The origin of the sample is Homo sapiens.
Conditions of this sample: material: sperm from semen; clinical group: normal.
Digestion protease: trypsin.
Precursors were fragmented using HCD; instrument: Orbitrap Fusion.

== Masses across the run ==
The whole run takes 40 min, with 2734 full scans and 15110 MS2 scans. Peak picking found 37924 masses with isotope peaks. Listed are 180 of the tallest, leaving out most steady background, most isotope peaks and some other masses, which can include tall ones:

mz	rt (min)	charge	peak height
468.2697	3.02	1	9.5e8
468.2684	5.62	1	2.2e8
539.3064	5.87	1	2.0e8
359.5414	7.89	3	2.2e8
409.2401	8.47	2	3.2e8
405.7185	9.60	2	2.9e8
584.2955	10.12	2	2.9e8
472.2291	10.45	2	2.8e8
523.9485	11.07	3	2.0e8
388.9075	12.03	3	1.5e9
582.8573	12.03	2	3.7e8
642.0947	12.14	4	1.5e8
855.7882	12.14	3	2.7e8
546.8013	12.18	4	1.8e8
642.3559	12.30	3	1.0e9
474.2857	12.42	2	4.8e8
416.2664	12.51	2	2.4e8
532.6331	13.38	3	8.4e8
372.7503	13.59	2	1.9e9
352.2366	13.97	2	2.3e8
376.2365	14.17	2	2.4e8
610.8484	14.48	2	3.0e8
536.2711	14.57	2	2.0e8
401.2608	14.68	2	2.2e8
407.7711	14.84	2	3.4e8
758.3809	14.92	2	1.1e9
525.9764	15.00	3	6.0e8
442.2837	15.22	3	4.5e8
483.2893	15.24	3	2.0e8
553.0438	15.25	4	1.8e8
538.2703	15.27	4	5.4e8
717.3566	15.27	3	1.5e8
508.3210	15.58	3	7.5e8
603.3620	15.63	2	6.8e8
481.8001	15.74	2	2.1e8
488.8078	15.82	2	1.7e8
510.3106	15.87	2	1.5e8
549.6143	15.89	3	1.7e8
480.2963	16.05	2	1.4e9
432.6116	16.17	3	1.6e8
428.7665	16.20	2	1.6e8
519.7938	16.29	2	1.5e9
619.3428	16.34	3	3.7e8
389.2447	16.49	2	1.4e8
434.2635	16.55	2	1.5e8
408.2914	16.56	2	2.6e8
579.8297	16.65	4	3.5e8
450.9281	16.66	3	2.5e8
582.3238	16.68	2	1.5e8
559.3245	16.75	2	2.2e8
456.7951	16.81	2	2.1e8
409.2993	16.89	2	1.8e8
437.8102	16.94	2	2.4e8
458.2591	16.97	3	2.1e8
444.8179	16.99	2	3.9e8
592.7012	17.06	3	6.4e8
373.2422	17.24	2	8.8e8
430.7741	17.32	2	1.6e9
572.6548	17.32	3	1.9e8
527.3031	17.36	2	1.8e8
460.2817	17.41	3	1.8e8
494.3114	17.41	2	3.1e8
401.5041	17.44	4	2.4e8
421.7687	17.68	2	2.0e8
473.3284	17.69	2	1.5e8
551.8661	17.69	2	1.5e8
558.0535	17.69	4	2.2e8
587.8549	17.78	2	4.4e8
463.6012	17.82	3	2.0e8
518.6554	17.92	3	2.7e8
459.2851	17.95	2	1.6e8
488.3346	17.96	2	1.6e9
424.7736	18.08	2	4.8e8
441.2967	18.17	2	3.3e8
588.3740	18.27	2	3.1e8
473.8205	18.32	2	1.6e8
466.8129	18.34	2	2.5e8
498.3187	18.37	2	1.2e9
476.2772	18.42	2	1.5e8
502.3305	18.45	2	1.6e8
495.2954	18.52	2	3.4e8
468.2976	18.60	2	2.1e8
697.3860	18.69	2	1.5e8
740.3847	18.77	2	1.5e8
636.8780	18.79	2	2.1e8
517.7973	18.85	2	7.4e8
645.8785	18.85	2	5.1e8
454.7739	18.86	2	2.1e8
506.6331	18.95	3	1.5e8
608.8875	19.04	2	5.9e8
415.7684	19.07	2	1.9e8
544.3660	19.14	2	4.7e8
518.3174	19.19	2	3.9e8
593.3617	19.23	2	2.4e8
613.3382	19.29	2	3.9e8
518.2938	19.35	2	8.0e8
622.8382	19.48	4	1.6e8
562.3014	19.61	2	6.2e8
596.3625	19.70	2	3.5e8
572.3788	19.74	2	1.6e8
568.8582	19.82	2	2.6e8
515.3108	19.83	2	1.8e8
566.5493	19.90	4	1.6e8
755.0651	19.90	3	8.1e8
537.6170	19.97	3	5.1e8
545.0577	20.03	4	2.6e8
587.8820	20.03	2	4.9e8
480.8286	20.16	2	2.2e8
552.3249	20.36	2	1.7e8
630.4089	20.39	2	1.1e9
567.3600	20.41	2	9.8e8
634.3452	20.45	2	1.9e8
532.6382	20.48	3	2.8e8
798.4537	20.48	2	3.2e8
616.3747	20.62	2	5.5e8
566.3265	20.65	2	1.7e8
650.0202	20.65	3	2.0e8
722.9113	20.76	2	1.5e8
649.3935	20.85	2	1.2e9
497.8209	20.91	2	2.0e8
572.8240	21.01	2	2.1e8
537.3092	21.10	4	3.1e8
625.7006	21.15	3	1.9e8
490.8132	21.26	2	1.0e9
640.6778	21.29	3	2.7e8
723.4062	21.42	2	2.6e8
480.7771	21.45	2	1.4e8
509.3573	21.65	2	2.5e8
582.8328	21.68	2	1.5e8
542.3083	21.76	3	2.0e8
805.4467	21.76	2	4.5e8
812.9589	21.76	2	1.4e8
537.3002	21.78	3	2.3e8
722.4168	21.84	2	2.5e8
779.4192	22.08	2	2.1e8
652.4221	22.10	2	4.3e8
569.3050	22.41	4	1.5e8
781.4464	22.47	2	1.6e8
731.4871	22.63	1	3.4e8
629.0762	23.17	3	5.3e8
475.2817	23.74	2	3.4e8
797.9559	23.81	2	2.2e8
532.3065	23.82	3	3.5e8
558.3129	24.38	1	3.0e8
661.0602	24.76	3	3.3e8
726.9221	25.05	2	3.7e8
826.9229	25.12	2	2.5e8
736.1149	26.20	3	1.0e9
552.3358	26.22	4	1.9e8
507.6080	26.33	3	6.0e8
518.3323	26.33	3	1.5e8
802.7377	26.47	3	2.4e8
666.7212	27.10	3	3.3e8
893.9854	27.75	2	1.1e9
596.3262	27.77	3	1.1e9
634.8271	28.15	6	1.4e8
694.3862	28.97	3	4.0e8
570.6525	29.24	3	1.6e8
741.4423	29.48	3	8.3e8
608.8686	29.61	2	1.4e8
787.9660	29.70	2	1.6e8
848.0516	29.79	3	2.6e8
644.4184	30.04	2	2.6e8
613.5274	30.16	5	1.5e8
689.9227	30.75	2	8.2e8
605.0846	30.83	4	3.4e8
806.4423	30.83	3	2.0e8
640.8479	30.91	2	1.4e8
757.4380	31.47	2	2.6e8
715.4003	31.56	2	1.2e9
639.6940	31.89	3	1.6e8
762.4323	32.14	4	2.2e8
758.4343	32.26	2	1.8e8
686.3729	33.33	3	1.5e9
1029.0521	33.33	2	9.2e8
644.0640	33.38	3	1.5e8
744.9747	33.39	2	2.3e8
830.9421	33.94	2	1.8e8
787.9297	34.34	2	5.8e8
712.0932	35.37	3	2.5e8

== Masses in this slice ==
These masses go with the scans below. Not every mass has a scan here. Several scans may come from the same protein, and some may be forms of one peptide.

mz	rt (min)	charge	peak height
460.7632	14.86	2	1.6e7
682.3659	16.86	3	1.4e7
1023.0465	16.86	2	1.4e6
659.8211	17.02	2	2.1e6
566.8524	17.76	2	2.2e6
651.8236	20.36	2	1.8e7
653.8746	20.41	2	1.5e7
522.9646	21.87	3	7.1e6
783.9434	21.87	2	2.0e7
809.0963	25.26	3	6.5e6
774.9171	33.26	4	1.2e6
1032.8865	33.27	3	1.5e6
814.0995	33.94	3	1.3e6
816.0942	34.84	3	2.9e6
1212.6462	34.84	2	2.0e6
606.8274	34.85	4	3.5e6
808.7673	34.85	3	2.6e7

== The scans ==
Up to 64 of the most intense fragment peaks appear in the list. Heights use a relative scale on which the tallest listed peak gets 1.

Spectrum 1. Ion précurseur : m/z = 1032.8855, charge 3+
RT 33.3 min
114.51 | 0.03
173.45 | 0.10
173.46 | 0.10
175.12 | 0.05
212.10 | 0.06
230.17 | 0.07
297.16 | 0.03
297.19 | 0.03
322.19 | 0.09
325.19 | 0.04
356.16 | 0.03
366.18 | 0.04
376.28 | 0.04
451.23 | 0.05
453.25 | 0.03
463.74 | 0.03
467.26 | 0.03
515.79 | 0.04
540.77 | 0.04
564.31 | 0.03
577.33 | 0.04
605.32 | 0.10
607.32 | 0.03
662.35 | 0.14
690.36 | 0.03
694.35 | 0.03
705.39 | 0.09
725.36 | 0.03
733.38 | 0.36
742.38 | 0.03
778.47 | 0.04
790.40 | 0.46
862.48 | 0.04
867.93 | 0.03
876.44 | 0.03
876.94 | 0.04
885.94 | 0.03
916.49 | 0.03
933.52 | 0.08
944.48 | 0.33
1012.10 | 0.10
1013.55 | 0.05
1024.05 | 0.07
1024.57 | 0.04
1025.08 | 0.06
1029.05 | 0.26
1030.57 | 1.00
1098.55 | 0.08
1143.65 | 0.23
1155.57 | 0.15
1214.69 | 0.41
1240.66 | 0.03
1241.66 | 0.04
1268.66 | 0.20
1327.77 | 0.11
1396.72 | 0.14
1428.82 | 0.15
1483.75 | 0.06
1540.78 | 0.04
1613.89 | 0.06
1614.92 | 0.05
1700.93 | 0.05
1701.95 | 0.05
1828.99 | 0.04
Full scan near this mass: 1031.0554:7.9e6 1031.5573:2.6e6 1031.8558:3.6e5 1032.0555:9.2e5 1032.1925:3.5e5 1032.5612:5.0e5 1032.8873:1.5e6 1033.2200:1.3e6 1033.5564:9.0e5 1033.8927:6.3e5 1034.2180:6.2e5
Assignment: (+229.16)-GGGGFGAGPGPGGLQSGQTIALPAQGLIEFR (very strong)
From: Transcriptional regulator protein Pur-beta (PURB, Q96QR8)
What each peak is: y1 at 175.12 | y2 at 322.19 | y3 at 451.23 | y4 at 564.31 | y7 at 862.48 | y8 at 933.52 | y8^2+ at 467.26 | y9 at 1030.57 | y9^2+ at 515.79 | y10 at 1143.65 | y11 at 1214.69 | y12 at 1327.77 | y13 at 1428.82 | y15 at 1613.89 | y16 at 1700.93 | y17 at 1828.99 | b5 at 605.32 | b6 at 662.35 | b7 at 733.38 | b8 at 790.40 | b10 at 944.48 | b12 at 1098.55 | b13 at 1155.57 | b14 at 1268.66 | b15 at 1396.72 | b16 at 1483.75 | b17 at 1540.78 | y8-NH3 at 916.49 | y9-NH3 at 1013.55 | a5 at 577.33 | a7 at 705.39 | a14 at 1240.66 | internal GPG at 212.10 | internal PAQ at 297.16 | internal PGGL at 325.19 | internal PGPGG at 366.18 | internal PGGLQ at 453.25 | whole tag at 230.17 | a14 M+1 at 1241.66

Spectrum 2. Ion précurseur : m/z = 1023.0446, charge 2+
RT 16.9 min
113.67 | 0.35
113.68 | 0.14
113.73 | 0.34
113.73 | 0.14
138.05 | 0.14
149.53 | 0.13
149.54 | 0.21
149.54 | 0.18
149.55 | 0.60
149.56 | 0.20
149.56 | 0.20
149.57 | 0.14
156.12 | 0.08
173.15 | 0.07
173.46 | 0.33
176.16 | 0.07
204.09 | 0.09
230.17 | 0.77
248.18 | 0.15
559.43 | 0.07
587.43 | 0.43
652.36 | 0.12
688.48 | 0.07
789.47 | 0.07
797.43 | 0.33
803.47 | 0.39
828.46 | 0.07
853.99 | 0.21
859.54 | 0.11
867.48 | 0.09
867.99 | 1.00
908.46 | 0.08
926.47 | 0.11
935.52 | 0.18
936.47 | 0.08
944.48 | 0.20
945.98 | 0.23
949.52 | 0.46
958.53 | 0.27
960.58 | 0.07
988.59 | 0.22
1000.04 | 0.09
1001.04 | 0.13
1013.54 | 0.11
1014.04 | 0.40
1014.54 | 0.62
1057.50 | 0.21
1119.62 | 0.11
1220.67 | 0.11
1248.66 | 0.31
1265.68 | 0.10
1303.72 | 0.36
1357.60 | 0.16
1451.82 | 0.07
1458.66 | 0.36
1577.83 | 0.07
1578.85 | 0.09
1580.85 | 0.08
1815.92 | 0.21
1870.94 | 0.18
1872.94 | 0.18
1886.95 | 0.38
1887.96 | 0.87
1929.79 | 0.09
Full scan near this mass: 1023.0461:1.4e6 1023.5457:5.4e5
Assignment: (+229.16)-K(+229.16)TGNEMEK(+229.16)EYE (very strong)
From: Outer dynein arm-docking complex subunit 4 (ODAD4, Q96NG3)
What each peak is: y4 at 797.43 | y5 at 926.47 | y6 at 1057.50 | y9 at 1357.60 | y10 at 1458.66 | b1 at 587.43 | b2 at 688.48 | b4 at 859.54 | b5 at 988.59 | b6 at 1119.62 | b7 at 1248.66 | b8^2+ at 803.47 | b9^2+ at 867.99 | b10^2+ at 949.52 | y5-H2O at 908.46 | a1 at 559.43 | a5 at 960.58 | a7 at 1220.67 | precursor-H2O^2+ at 1014.04 | precursor-NH3^2+ at 1014.54 | whole tag at 230.17

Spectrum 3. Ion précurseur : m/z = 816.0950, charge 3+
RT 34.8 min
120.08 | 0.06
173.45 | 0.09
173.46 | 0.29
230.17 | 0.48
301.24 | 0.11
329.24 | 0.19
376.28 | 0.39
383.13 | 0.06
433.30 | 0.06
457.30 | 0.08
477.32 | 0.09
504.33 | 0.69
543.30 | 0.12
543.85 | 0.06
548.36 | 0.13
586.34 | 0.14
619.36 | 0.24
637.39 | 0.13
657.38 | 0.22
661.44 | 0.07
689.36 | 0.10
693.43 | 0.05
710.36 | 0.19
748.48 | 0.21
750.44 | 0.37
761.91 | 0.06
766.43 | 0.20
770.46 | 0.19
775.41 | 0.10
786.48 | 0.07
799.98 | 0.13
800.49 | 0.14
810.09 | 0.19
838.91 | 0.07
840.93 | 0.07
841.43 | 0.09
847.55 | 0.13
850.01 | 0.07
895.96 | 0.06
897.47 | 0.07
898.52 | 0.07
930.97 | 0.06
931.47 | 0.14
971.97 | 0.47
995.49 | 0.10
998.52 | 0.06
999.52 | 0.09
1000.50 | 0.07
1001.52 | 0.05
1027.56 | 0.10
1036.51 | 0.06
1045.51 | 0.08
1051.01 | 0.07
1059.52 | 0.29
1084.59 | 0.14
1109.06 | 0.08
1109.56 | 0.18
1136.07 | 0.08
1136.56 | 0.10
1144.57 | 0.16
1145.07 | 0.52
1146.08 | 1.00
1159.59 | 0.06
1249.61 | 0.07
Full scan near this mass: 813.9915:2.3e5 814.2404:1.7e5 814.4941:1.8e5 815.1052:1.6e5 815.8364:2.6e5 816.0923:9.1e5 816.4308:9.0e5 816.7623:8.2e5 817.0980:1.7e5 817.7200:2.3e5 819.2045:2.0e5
Assignment: no peptide assigned

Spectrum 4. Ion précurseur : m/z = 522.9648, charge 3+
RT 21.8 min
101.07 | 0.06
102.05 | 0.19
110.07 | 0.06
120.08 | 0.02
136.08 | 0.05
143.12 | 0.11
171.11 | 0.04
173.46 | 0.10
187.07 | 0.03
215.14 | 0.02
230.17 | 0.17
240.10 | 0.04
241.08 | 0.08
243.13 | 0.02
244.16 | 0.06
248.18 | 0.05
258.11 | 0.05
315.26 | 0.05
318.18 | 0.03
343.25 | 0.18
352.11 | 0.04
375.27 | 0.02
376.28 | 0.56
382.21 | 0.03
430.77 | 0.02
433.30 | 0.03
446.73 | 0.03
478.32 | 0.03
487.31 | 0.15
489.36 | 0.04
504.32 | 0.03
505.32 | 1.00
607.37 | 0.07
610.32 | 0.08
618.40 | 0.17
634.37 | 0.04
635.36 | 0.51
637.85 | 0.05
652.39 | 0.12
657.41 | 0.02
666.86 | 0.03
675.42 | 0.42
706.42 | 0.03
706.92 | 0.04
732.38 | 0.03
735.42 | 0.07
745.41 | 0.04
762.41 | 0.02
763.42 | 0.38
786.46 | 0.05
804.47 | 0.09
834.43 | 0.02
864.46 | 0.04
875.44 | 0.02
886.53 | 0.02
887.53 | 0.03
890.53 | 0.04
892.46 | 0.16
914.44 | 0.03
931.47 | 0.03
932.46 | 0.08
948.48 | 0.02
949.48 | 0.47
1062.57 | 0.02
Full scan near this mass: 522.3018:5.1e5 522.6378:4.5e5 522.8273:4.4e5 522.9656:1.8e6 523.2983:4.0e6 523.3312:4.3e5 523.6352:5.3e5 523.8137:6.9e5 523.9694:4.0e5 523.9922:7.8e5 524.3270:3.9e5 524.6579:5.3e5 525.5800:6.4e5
Assignment: (+229.16)-IYEQEGLEK(+229.16) (very strong)
From: Cytosolic 5'-nucleotidase 1B (NT5C1B, Q96P26)
What each peak is: y1 at 376.28 | y2 at 505.32 | y3 at 618.40 | y4 at 675.42 | y5 at 804.47 | b1 at 343.25 | b3 at 635.36 | b4 at 763.42 | b5 at 892.46 | b6 at 949.48 | b7 at 1062.57 | y2-H2O at 487.31 | y2-H2O^2+ at 244.16 | y4-H2O at 657.41 | y5-H2O at 786.46 | b4-H2O at 745.41 | b5-NH3 at 875.44 | b6-H2O at 931.47 | b6-NH3 at 932.46 | a1 at 315.26 | a2 at 478.32 | a3 at 607.37 | a4 at 735.42 | a5 at 864.46 | internal GL-CO at 143.12 | internal GL at 171.11 | internal EG at 187.07 | internal LE-CO at 215.14 | internal EQ-H2O at 240.10 | internal LE at 243.13 | internal EQ at 258.11 | immonium Q at 101.07 | immonium E at 102.05 | immonium Y at 136.08 | whole tag at 230.17

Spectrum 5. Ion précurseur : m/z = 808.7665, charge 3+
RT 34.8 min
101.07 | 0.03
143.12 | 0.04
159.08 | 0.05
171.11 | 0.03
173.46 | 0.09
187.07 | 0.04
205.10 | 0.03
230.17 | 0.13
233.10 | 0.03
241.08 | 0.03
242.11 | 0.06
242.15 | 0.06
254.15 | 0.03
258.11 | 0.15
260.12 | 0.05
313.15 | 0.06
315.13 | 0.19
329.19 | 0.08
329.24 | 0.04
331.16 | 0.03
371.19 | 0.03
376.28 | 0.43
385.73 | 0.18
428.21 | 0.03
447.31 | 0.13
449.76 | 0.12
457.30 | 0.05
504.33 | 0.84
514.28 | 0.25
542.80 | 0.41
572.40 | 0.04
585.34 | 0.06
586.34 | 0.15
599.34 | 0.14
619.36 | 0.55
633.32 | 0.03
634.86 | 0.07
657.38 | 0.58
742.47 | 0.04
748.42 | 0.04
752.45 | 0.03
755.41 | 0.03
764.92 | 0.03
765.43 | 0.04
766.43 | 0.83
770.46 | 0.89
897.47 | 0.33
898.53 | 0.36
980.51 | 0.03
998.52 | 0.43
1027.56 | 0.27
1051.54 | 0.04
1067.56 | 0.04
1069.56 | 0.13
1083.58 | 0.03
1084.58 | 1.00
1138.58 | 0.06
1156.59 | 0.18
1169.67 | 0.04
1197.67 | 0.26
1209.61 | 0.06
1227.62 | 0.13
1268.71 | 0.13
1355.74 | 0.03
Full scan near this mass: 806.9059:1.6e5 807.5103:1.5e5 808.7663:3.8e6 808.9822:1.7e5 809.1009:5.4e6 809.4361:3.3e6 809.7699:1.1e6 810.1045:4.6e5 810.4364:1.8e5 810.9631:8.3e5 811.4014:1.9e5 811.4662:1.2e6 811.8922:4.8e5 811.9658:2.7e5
Assignment: (+229.16)-VQEAIQEGIASATMFDGAK(+229.16) (very strong)
From: Cytosolic 5'-nucleotidase 1B (NT5C1B, Q96P26)
What each peak is: y1 at 376.28 | y2 at 447.31 | y3 at 504.33 | y4 at 619.36 | y5 at 766.43 | y6 at 897.47 | y7 at 998.52 | y8 at 1069.56 | y9 at 1156.59 | y10 at 1227.62 | b1 at 329.24 | b2 at 457.30 | b3 at 586.34 | b4 at 657.38 | b5 at 770.46 | b7 at 1027.56 | b8 at 1084.58 | b9 at 1197.67 | b10 at 1268.71 | b11 at 1355.74 | y5-H2O at 748.42 | y7-H2O at 980.51 | y8-H2O at 1051.54 | y9-H2O at 1138.58 | y10-H2O at 1209.61 | b5-H2O at 752.45 | b8-NH3 at 1067.56 | a5 at 742.47 | a9 at 1169.67 | internal GI-CO at 143.12 | internal AS at 159.08 | internal GI at 171.11 | internal EG at 187.07 | internal TM-CO at 205.10 | internal TM at 233.10 | internal SAT-H2O at 242.11 | internal IQ at 242.15 | internal QE at 258.11 | internal SAT at 260.12 | internal QEG at 315.13 | internal ASAT at 331.16 | internal IQE at 371.19 | internal IQEG at 428.21 | immonium Q at 101.07 | whole tag at 230.17

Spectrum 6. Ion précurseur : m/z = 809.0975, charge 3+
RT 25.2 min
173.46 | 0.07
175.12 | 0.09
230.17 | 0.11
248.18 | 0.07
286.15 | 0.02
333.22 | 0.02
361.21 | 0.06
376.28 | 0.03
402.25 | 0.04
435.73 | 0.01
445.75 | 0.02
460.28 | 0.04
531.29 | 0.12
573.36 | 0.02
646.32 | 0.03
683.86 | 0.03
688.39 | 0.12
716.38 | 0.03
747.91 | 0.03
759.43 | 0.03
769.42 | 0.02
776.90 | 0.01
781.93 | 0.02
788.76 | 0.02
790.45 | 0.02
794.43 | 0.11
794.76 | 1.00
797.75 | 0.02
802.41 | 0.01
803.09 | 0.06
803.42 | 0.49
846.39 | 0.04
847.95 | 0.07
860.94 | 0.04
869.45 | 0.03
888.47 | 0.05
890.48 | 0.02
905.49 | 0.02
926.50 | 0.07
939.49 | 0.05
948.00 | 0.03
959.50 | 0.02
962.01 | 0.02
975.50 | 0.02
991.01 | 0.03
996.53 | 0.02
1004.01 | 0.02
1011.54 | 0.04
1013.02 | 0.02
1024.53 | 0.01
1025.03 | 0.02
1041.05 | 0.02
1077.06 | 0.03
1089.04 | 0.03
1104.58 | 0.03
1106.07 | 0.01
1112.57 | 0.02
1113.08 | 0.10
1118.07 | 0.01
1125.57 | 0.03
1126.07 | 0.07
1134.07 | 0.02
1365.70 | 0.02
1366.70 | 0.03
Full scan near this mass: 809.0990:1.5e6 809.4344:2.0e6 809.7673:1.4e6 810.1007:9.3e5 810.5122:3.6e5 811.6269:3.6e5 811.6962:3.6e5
Assignment: no reliable match

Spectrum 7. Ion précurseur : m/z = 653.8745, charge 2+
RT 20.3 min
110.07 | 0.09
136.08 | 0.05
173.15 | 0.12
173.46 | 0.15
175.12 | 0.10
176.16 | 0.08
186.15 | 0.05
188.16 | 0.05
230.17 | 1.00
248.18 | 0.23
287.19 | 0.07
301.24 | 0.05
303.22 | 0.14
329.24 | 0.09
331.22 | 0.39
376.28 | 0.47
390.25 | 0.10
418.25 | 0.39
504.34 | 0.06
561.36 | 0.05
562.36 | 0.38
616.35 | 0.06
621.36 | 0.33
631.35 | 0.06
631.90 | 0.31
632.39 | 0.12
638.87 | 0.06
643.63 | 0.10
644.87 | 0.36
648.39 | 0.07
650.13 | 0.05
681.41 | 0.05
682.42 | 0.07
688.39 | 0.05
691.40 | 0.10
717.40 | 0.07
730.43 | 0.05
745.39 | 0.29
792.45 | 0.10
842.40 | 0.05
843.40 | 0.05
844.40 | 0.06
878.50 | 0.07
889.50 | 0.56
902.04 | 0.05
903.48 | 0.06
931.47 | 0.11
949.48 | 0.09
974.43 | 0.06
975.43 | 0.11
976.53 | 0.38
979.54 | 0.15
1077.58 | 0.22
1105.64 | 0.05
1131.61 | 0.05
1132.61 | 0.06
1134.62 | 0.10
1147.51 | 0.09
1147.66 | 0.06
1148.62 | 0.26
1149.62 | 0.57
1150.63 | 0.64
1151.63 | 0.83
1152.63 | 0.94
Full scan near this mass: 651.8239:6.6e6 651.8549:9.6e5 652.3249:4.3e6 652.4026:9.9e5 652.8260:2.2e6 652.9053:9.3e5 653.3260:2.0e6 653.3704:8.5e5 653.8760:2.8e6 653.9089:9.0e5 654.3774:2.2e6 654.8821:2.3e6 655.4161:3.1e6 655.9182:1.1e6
Assignment: (+229.16)-TSPTEWK(+229.16) (very strong)
From: Cytosolic 5'-nucleotidase 1B (NT5C1B, Q96P26)
What each peak is: y1 at 376.28 | y2 at 562.36 | y3 at 691.40 | y4 at 792.45 | y5 at 889.50 | y6 at 976.53 | b1 at 331.22 | b2 at 418.25 | b4 at 616.35 | b5 at 745.39 | b6 at 931.47 | a1 at 303.22 | a2 at 390.25 | a5 at 717.40 | a6 at 903.48 | precursor-H2O^2+ at 644.87 | whole tag at 230.17

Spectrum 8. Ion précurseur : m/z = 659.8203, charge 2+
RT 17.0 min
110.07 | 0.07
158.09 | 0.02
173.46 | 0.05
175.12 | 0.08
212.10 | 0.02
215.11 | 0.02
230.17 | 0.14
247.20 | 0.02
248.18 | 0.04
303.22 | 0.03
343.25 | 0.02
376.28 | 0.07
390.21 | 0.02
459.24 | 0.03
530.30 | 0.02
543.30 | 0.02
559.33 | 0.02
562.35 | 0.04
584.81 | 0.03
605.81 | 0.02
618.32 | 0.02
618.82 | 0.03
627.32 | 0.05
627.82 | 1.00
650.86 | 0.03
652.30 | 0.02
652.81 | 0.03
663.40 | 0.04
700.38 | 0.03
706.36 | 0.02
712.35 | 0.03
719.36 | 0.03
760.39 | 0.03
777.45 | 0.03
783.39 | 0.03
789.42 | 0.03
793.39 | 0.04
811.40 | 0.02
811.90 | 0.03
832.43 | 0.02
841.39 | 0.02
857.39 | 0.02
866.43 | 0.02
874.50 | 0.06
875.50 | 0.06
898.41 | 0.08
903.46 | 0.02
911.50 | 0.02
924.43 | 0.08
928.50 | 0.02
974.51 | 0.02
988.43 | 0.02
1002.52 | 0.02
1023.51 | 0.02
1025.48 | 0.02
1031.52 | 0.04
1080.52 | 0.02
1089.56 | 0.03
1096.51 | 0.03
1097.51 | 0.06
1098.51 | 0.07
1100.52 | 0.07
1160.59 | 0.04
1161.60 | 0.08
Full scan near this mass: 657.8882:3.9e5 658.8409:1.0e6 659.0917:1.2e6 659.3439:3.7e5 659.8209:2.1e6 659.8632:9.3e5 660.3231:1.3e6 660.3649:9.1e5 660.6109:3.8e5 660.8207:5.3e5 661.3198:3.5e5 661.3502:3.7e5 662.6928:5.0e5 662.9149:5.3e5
Assignment: (+229.16)-TM(+15.99)EYSMVGR (strong)
From: Radial spoke head protein 3 homolog (RSPH3, Q86UC2)
What each peak is: y1 at 175.12 | y6 at 712.35 | y7 at 841.39 | b5 at 857.39 | b6 at 988.43 | y1-NH3 at 158.09 | y2-NH3 at 215.11 | b4-CH4SO at 706.36 | b5-CH4SO at 793.39 | b6-CH4SO at 924.43 | b7-CH4SO at 1023.51 | b8-CH4SO at 1080.52 | a1 at 303.22 | precursor-CH4SO^2+ at 627.82 | whole tag at 230.17
Probably mixed in: (+229.16)-SLETENAGLR (2+, m/z 659.86): y5 at 530.30 | b3 at 559.33 | y7 at 760.39 | b5 at 789.42 | b6 at 903.46 | b7 at 974.51 | y9 at 1002.52 | b8 at 1031.52

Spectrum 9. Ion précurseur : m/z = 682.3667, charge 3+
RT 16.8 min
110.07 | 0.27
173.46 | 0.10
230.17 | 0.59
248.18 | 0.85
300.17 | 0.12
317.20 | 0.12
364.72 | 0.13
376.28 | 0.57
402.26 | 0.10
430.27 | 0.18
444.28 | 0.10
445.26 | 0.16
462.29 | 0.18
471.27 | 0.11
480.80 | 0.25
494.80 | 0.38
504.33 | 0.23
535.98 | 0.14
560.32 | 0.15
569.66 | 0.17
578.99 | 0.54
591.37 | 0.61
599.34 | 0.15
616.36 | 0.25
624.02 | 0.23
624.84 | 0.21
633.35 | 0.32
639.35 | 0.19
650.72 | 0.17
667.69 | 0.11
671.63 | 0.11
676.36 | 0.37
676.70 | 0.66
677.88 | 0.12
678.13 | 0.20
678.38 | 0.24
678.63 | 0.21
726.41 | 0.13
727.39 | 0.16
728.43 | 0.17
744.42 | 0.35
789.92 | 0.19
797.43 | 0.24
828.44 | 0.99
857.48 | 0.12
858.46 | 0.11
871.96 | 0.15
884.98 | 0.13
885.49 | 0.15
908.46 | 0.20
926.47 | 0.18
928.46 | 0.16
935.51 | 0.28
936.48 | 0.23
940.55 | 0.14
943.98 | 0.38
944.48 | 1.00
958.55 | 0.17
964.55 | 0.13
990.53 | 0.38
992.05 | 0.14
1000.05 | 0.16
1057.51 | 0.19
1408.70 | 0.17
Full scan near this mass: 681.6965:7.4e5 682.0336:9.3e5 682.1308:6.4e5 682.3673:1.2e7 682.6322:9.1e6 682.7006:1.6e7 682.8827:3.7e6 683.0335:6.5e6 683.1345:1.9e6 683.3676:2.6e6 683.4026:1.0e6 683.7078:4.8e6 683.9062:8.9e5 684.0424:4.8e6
The same neutral mass as scan 2, in a different charge state and at about the same time. The peaks in common include scan 2's y4, y5 and y6.
Assignment: (+229.16)-K(+229.16)TGNEMEK(+229.16)EYE (strong)
From: Outer dynein arm-docking complex subunit 4 (ODAD4, Q96NG3)
What each peak is: y4 at 797.43 | y5 at 926.47 | y6 at 1057.51 | b4^2+ at 430.27 | b5^2+ at 494.80 | b6^2+ at 560.32 | b7^2+ at 624.84 | y5-H2O at 908.46 | precursor-H2O^3+ at 676.36 | precursor-NH3^3+ at 676.70 | whole tag at 230.17

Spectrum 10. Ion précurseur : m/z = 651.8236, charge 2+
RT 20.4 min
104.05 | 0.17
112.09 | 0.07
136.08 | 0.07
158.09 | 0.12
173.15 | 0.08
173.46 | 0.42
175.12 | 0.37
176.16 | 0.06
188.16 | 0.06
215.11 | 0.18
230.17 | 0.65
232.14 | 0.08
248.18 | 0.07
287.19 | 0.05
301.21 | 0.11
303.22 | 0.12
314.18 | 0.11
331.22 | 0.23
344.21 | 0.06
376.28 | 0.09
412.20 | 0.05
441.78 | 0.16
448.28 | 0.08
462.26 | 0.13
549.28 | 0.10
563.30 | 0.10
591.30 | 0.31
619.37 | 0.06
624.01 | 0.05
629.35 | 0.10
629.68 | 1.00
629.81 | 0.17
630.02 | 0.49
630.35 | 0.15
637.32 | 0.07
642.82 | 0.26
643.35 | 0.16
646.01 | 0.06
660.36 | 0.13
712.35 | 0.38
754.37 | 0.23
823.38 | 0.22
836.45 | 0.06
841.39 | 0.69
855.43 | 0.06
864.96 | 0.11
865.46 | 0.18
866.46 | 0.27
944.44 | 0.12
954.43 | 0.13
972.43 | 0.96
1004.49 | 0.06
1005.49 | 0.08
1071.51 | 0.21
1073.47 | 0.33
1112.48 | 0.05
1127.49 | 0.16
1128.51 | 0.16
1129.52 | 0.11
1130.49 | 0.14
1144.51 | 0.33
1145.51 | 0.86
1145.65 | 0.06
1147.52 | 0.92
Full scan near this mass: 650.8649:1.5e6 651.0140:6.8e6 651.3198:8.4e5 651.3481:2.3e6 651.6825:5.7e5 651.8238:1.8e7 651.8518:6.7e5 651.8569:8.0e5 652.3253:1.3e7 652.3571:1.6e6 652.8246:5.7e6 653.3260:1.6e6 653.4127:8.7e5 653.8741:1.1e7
Against scan 8, this peptide measures about 15.99 Da lighter. The peaks in common include that scan's y1 and y6. Shifted by that mass: that scan's b5 to 841.39, b6 to 972.43.
Assignment: (+229.16)-TMEYSMVGR (very strong)
From: Radial spoke head protein 3 homolog (RSPH3, Q86UC2)
What each peak is: y1 at 175.12 | y2 at 232.14 | y5 at 549.28 | y6 at 712.35 | b1 at 331.22 | b2 at 462.26 | b3 at 591.30 | b4 at 754.37 | b5 at 841.39 | b6 at 972.43 | b7 at 1071.51 | y1-NH3 at 158.09 | y2-NH3 at 215.11 | y3-NH3 at 314.18 | y7-H2O^2+ at 412.20 | b5-H2O at 823.38 | b6-H2O at 954.43 | a1 at 303.22 | a3 at 563.30 | a6 at 944.44 | precursor-H2O^2+ at 642.82 | immonium M at 104.05 | immonium R-NH3 at 112.09 | immonium Y at 136.08 | whole tag at 230.17

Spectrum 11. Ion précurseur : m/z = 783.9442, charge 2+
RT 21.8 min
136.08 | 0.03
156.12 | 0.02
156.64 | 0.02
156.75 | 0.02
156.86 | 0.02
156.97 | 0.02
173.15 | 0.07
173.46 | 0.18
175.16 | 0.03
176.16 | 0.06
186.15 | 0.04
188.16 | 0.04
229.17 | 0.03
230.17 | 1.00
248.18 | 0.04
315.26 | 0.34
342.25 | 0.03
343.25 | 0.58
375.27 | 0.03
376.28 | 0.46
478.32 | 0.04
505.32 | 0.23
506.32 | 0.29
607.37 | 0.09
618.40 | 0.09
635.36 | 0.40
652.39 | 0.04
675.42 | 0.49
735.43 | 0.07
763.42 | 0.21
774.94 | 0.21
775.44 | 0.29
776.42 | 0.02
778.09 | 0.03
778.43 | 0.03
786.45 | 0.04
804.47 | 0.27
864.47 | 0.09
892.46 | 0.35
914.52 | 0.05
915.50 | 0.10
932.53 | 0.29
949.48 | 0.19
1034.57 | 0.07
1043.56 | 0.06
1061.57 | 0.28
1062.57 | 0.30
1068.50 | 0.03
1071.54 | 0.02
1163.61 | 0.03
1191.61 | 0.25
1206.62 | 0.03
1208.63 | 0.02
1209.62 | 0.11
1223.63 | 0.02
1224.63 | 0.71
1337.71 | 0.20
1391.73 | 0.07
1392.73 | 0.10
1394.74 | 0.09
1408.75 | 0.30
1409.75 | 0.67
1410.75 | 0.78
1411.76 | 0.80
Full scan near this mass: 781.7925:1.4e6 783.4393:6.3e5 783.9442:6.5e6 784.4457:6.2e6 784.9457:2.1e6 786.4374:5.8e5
The same neutral mass as scan 4, at another charge and at about the same time. The peaks in common include scan 4's b5, b6, b7, y1, y2, y3, y4 and y5.
Assignment: (+229.16)-IYEQEGLEK(+229.16) (very strong)
From: Cytosolic 5'-nucleotidase 1B (NT5C1B, Q96P26)
What each peak is: y1 at 376.28 | y2 at 505.32 | y3 at 618.40 | y4 at 675.42 | y5 at 804.47 | y6 at 932.53 | y7 at 1061.57 | y8 at 1224.63 | b1 at 343.25 | b2 at 506.32 | b3 at 635.36 | b4 at 763.42 | b5 at 892.46 | b6 at 949.48 | b7 at 1062.57 | b8 at 1191.61 | y5-H2O at 786.45 | y6-H2O at 914.52 | y6-NH3 at 915.50 | y7-H2O at 1043.56 | y8-H2O at 1206.62 | a1 at 315.26 | a2 at 478.32 | a3 at 607.37 | a4 at 735.43 | a5 at 864.47 | a7 at 1034.57 | a8 at 1163.61 | precursor-H2O^2+ at 774.94 | precursor-NH3^2+ at 775.44 | immonium Y at 136.08 | whole tag at 230.17

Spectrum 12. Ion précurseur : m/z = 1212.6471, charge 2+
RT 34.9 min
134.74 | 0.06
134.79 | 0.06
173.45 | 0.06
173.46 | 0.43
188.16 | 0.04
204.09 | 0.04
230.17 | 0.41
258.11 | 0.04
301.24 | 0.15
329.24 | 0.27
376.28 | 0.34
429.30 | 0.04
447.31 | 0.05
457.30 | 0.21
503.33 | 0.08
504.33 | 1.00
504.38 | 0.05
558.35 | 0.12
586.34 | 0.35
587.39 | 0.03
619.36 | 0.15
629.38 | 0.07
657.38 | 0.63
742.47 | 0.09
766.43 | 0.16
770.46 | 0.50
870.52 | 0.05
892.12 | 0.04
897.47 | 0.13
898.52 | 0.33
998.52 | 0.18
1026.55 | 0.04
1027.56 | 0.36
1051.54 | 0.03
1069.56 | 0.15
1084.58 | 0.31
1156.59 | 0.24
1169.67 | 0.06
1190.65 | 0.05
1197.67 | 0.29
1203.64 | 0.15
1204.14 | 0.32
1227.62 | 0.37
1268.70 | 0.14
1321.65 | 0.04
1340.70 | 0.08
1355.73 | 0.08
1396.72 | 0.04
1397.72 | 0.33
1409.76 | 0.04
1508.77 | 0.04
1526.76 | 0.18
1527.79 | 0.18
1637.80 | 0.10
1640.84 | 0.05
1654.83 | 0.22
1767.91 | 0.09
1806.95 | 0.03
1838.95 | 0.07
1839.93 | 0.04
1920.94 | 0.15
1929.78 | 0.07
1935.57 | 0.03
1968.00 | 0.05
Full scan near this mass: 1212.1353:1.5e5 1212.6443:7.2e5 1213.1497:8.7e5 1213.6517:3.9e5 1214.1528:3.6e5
Same neutral mass as scan 5, at another charge and at about the same time. The peaks in common include that scan's y3, y4, y5, y6, y7, y8, y9 and y10.
Assignment: (+229.16)-VQEAIQEGIASATMFDGAK(+229.16) (very strong)
From: Cytosolic 5'-nucleotidase 1B (NT5C1B, Q96P26)
What each peak is: y1 at 376.28 | y2 at 447.31 | y3 at 504.33 | y4 at 619.36 | y5 at 766.43 | y6 at 897.47 | y7 at 998.52 | y8 at 1069.56 | y9 at 1156.59 | y10 at 1227.62 | y11 at 1340.70 | y12 at 1397.72 | y13 at 1526.76 | y14 at 1654.83 | y15 at 1767.91 | y16 at 1838.95 | y17 at 1968.00 | b1 at 329.24 | b2 at 457.30 | b3 at 586.34 | b4 at 657.38 | b5 at 770.46 | b6 at 898.52 | b7 at 1027.56 | b8 at 1084.58 | b9 at 1197.67 | b10 at 1268.70 | b11 at 1355.73 | b16 at 1920.94 | y8-H2O at 1051.54 | y13-H2O at 1508.77 | y14-NH3 at 1637.80 | b12-NH3 at 1409.76 | b14-H2O at 1640.84 | a1 at 301.24 | a2 at 429.30 | a3 at 558.35 | a4 at 629.38 | a5 at 742.47 | a6 at 870.52 | a9 at 1169.67 | precursor-H2O^2+ at 1203.64 | precursor-NH3^2+ at 1204.14 | internal QE at 258.11 | whole tag at 230.17

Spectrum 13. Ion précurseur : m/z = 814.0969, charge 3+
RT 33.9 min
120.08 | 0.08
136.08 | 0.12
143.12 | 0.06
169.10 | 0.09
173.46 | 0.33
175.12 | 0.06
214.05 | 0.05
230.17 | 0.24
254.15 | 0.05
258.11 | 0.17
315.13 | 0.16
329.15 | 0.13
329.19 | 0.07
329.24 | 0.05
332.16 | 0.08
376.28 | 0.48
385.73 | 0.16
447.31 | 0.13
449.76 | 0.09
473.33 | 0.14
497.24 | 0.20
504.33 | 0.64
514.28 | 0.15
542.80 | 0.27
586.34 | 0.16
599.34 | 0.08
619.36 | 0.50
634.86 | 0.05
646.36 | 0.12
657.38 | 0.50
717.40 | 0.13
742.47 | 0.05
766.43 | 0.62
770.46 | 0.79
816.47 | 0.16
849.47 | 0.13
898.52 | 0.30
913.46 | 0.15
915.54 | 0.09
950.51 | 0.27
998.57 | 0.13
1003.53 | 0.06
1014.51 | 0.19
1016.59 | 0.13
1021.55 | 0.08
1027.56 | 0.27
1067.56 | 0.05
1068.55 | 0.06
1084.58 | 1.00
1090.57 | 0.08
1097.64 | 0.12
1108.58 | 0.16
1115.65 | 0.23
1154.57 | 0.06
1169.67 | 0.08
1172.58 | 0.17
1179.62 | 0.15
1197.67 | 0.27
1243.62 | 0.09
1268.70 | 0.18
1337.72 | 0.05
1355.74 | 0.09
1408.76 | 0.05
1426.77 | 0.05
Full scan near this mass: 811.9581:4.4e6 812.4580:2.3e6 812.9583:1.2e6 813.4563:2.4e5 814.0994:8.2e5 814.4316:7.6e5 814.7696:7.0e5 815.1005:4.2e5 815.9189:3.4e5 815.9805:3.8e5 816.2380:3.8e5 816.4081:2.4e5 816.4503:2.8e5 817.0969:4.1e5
Relative to scan 12, the neutral mass is about 15.99 Da heavier. The peaks in common include that scan's b9, b10, b11, y1, y2, y3, y4 and y5. Shifted by that mass: scan 12's y6 to 913.46, y7 to 1014.51, y9 to 1172.58, y10 to 1243.62.
Assignment: (+229.16)-VQEAIQEGIASATM(+15.99)FDGAK(+229.16) (very strong)
From: Cytosolic 5'-nucleotidase 1B (NT5C1B, Q96P26)
What each peak is: y1 at 376.28 | y2 at 447.31 | y3 at 504.33 | y4 at 619.36 | y5 at 766.43 | y6 at 913.46 | y7 at 1014.51 | y9 at 1172.58 | y10 at 1243.62 | b1 at 329.24 | b3 at 586.34 | b4 at 657.38 | b5 at 770.46 | b6 at 898.52 | b7 at 1027.56 | b8 at 1084.58 | b9 at 1197.67 | b10 at 1268.70 | b11 at 1355.74 | b12 at 1426.77 | y6-CH4SO at 849.47 | y7-CH4SO at 950.51 | y8-CH4SO at 1021.55 | y9-CH4SO at 1108.58 | y9-H2O at 1154.57 | y10-CH4SO at 1179.62 | b8-NH3 at 1067.56 | b11-H2O at 1337.72 | b12-H2O at 1408.76 | a5 at 742.47 | a9 at 1169.67 | internal QE at 258.11 | internal QEG at 315.13 | immonium F at 120.08 | whole tag at 230.17 | b8-NH3 M+1 at 1068.55

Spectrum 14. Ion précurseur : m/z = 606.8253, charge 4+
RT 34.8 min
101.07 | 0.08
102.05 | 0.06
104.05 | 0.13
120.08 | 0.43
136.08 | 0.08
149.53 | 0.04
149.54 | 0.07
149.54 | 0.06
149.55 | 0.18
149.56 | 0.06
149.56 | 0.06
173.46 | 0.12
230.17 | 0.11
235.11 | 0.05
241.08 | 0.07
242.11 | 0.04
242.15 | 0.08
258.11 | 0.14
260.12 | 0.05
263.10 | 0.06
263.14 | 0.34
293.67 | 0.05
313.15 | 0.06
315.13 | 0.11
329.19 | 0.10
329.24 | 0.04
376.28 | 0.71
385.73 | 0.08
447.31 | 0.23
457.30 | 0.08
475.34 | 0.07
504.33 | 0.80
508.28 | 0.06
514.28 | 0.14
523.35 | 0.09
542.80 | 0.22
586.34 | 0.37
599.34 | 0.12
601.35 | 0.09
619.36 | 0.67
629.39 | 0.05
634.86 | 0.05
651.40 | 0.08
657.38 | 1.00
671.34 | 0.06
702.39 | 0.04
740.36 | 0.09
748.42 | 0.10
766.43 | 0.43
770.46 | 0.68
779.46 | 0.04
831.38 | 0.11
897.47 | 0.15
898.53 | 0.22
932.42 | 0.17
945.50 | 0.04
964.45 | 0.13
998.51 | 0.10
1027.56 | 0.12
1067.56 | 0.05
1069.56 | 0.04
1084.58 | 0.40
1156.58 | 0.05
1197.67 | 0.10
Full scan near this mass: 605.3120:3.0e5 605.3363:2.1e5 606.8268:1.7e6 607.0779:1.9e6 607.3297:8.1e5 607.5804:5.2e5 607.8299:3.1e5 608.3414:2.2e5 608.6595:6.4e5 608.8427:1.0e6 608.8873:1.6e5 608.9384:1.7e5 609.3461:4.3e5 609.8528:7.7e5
Same neutral mass as scan 5, at another charge and at about the same time. The peaks in common include that scan's y2, y3, y4, y5, y6, y7, y8 and y9.
Assignment: (+229.16)-VQEAIQEGIASATMFDGAK(+229.16) (very strong)
From: Cytosolic 5'-nucleotidase 1B (NT5C1B, Q96P26)
What each peak is: y1 at 376.28 | y2 at 447.31 | y3 at 504.33 | y4 at 619.36 | y5 at 766.43 | y6 at 897.47 | y7 at 998.51 | y8 at 1069.56 | y9 at 1156.58 | b1 at 329.24 | b2 at 457.30 | b3 at 586.34 | b4 at 657.38 | b5 at 770.46 | b6 at 898.53 | b7 at 1027.56 | b8 at 1084.58 | b9 at 1197.67 | y4-H2O at 601.35 | y5-H2O at 748.42 | b8-NH3 at 1067.56 | internal FD-CO at 235.11 | internal SAT-H2O at 242.11 | internal IQ at 242.15 | internal QE at 258.11 | internal SAT at 260.12 | internal FD at 263.10 | internal QEG at 315.13 | immonium Q at 101.07 | immonium E at 102.05 | immonium M at 104.05 | immonium F at 120.08 | whole tag at 230.17

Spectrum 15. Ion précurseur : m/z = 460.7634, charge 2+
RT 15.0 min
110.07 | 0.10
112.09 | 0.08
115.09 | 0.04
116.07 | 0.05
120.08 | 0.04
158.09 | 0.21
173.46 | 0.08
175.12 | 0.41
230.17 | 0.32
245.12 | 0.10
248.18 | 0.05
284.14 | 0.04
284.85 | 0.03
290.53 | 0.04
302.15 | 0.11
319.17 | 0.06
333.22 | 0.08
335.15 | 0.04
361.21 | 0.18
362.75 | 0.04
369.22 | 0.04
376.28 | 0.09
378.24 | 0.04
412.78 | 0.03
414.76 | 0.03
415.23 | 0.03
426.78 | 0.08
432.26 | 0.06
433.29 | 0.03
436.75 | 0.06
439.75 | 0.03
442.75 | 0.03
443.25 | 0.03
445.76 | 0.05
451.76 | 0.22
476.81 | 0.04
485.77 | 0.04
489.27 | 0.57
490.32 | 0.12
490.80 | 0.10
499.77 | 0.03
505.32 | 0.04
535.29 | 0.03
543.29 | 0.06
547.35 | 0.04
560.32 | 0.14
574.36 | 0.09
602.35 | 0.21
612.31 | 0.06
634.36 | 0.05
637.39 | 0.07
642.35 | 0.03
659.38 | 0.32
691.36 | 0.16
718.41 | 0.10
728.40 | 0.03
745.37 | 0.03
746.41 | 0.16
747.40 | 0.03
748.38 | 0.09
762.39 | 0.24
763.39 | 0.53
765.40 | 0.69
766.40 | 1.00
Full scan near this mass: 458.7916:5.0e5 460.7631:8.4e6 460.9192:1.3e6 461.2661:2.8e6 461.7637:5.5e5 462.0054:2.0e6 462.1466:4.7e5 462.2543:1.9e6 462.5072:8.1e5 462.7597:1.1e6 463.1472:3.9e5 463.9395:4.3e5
Assignment: no confident match

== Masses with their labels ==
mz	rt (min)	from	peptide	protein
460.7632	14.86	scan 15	unlabelled	-
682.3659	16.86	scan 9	(+229.16)-K(+229.16)TGNEMEK(+229.16)EYE	ODAD4
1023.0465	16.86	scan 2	(+229.16)-K(+229.16)TGNEMEK(+229.16)EYE	ODAD4
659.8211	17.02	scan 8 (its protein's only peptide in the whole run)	(+229.16)-TM(+15.99)EYSMVGR	RSPH3 (rests on one peptide)
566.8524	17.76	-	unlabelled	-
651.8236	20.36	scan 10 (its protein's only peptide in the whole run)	(+229.16)-TMEYSMVGR	RSPH3 (rests on one peptide)
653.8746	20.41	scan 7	(+229.16)-TSPTEWK(+229.16)	NT5C1B
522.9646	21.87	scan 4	(+229.16)-IYEQEGLEK(+229.16)	NT5C1B
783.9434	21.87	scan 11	(+229.16)-IYEQEGLEK(+229.16)	NT5C1B
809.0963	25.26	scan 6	unlabelled	-
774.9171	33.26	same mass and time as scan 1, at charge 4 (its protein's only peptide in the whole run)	(+229.16)-GGGGFGAGPGPGGLQSGQTIALPAQGLIEFR	PURB (rests on one peptide)
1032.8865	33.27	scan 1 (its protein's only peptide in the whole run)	(+229.16)-GGGGFGAGPGPGGLQSGQTIALPAQGLIEFR	PURB (rests on one peptide)
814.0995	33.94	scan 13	(+229.16)-VQEAIQEGIASATM(+15.99)FDGAK(+229.16)	NT5C1B
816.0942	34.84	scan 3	unlabelled	-
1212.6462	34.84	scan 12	(+229.16)-VQEAIQEGIASATMFDGAK(+229.16)	NT5C1B
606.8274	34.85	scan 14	(+229.16)-VQEAIQEGIASATMFDGAK(+229.16)	NT5C1B
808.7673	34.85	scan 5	(+229.16)-VQEAIQEGIASATMFDGAK(+229.16)	NT5C1B

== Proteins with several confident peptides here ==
- Scans 4, 5, 7, 11, 12, 13 and 14: 3 peptides of Cytosolic 5'-nucleotidase 1B (NT5C1B, Q96P26). These scans cover residues 238-244, 326-334 and 435-453 of its 610 residues.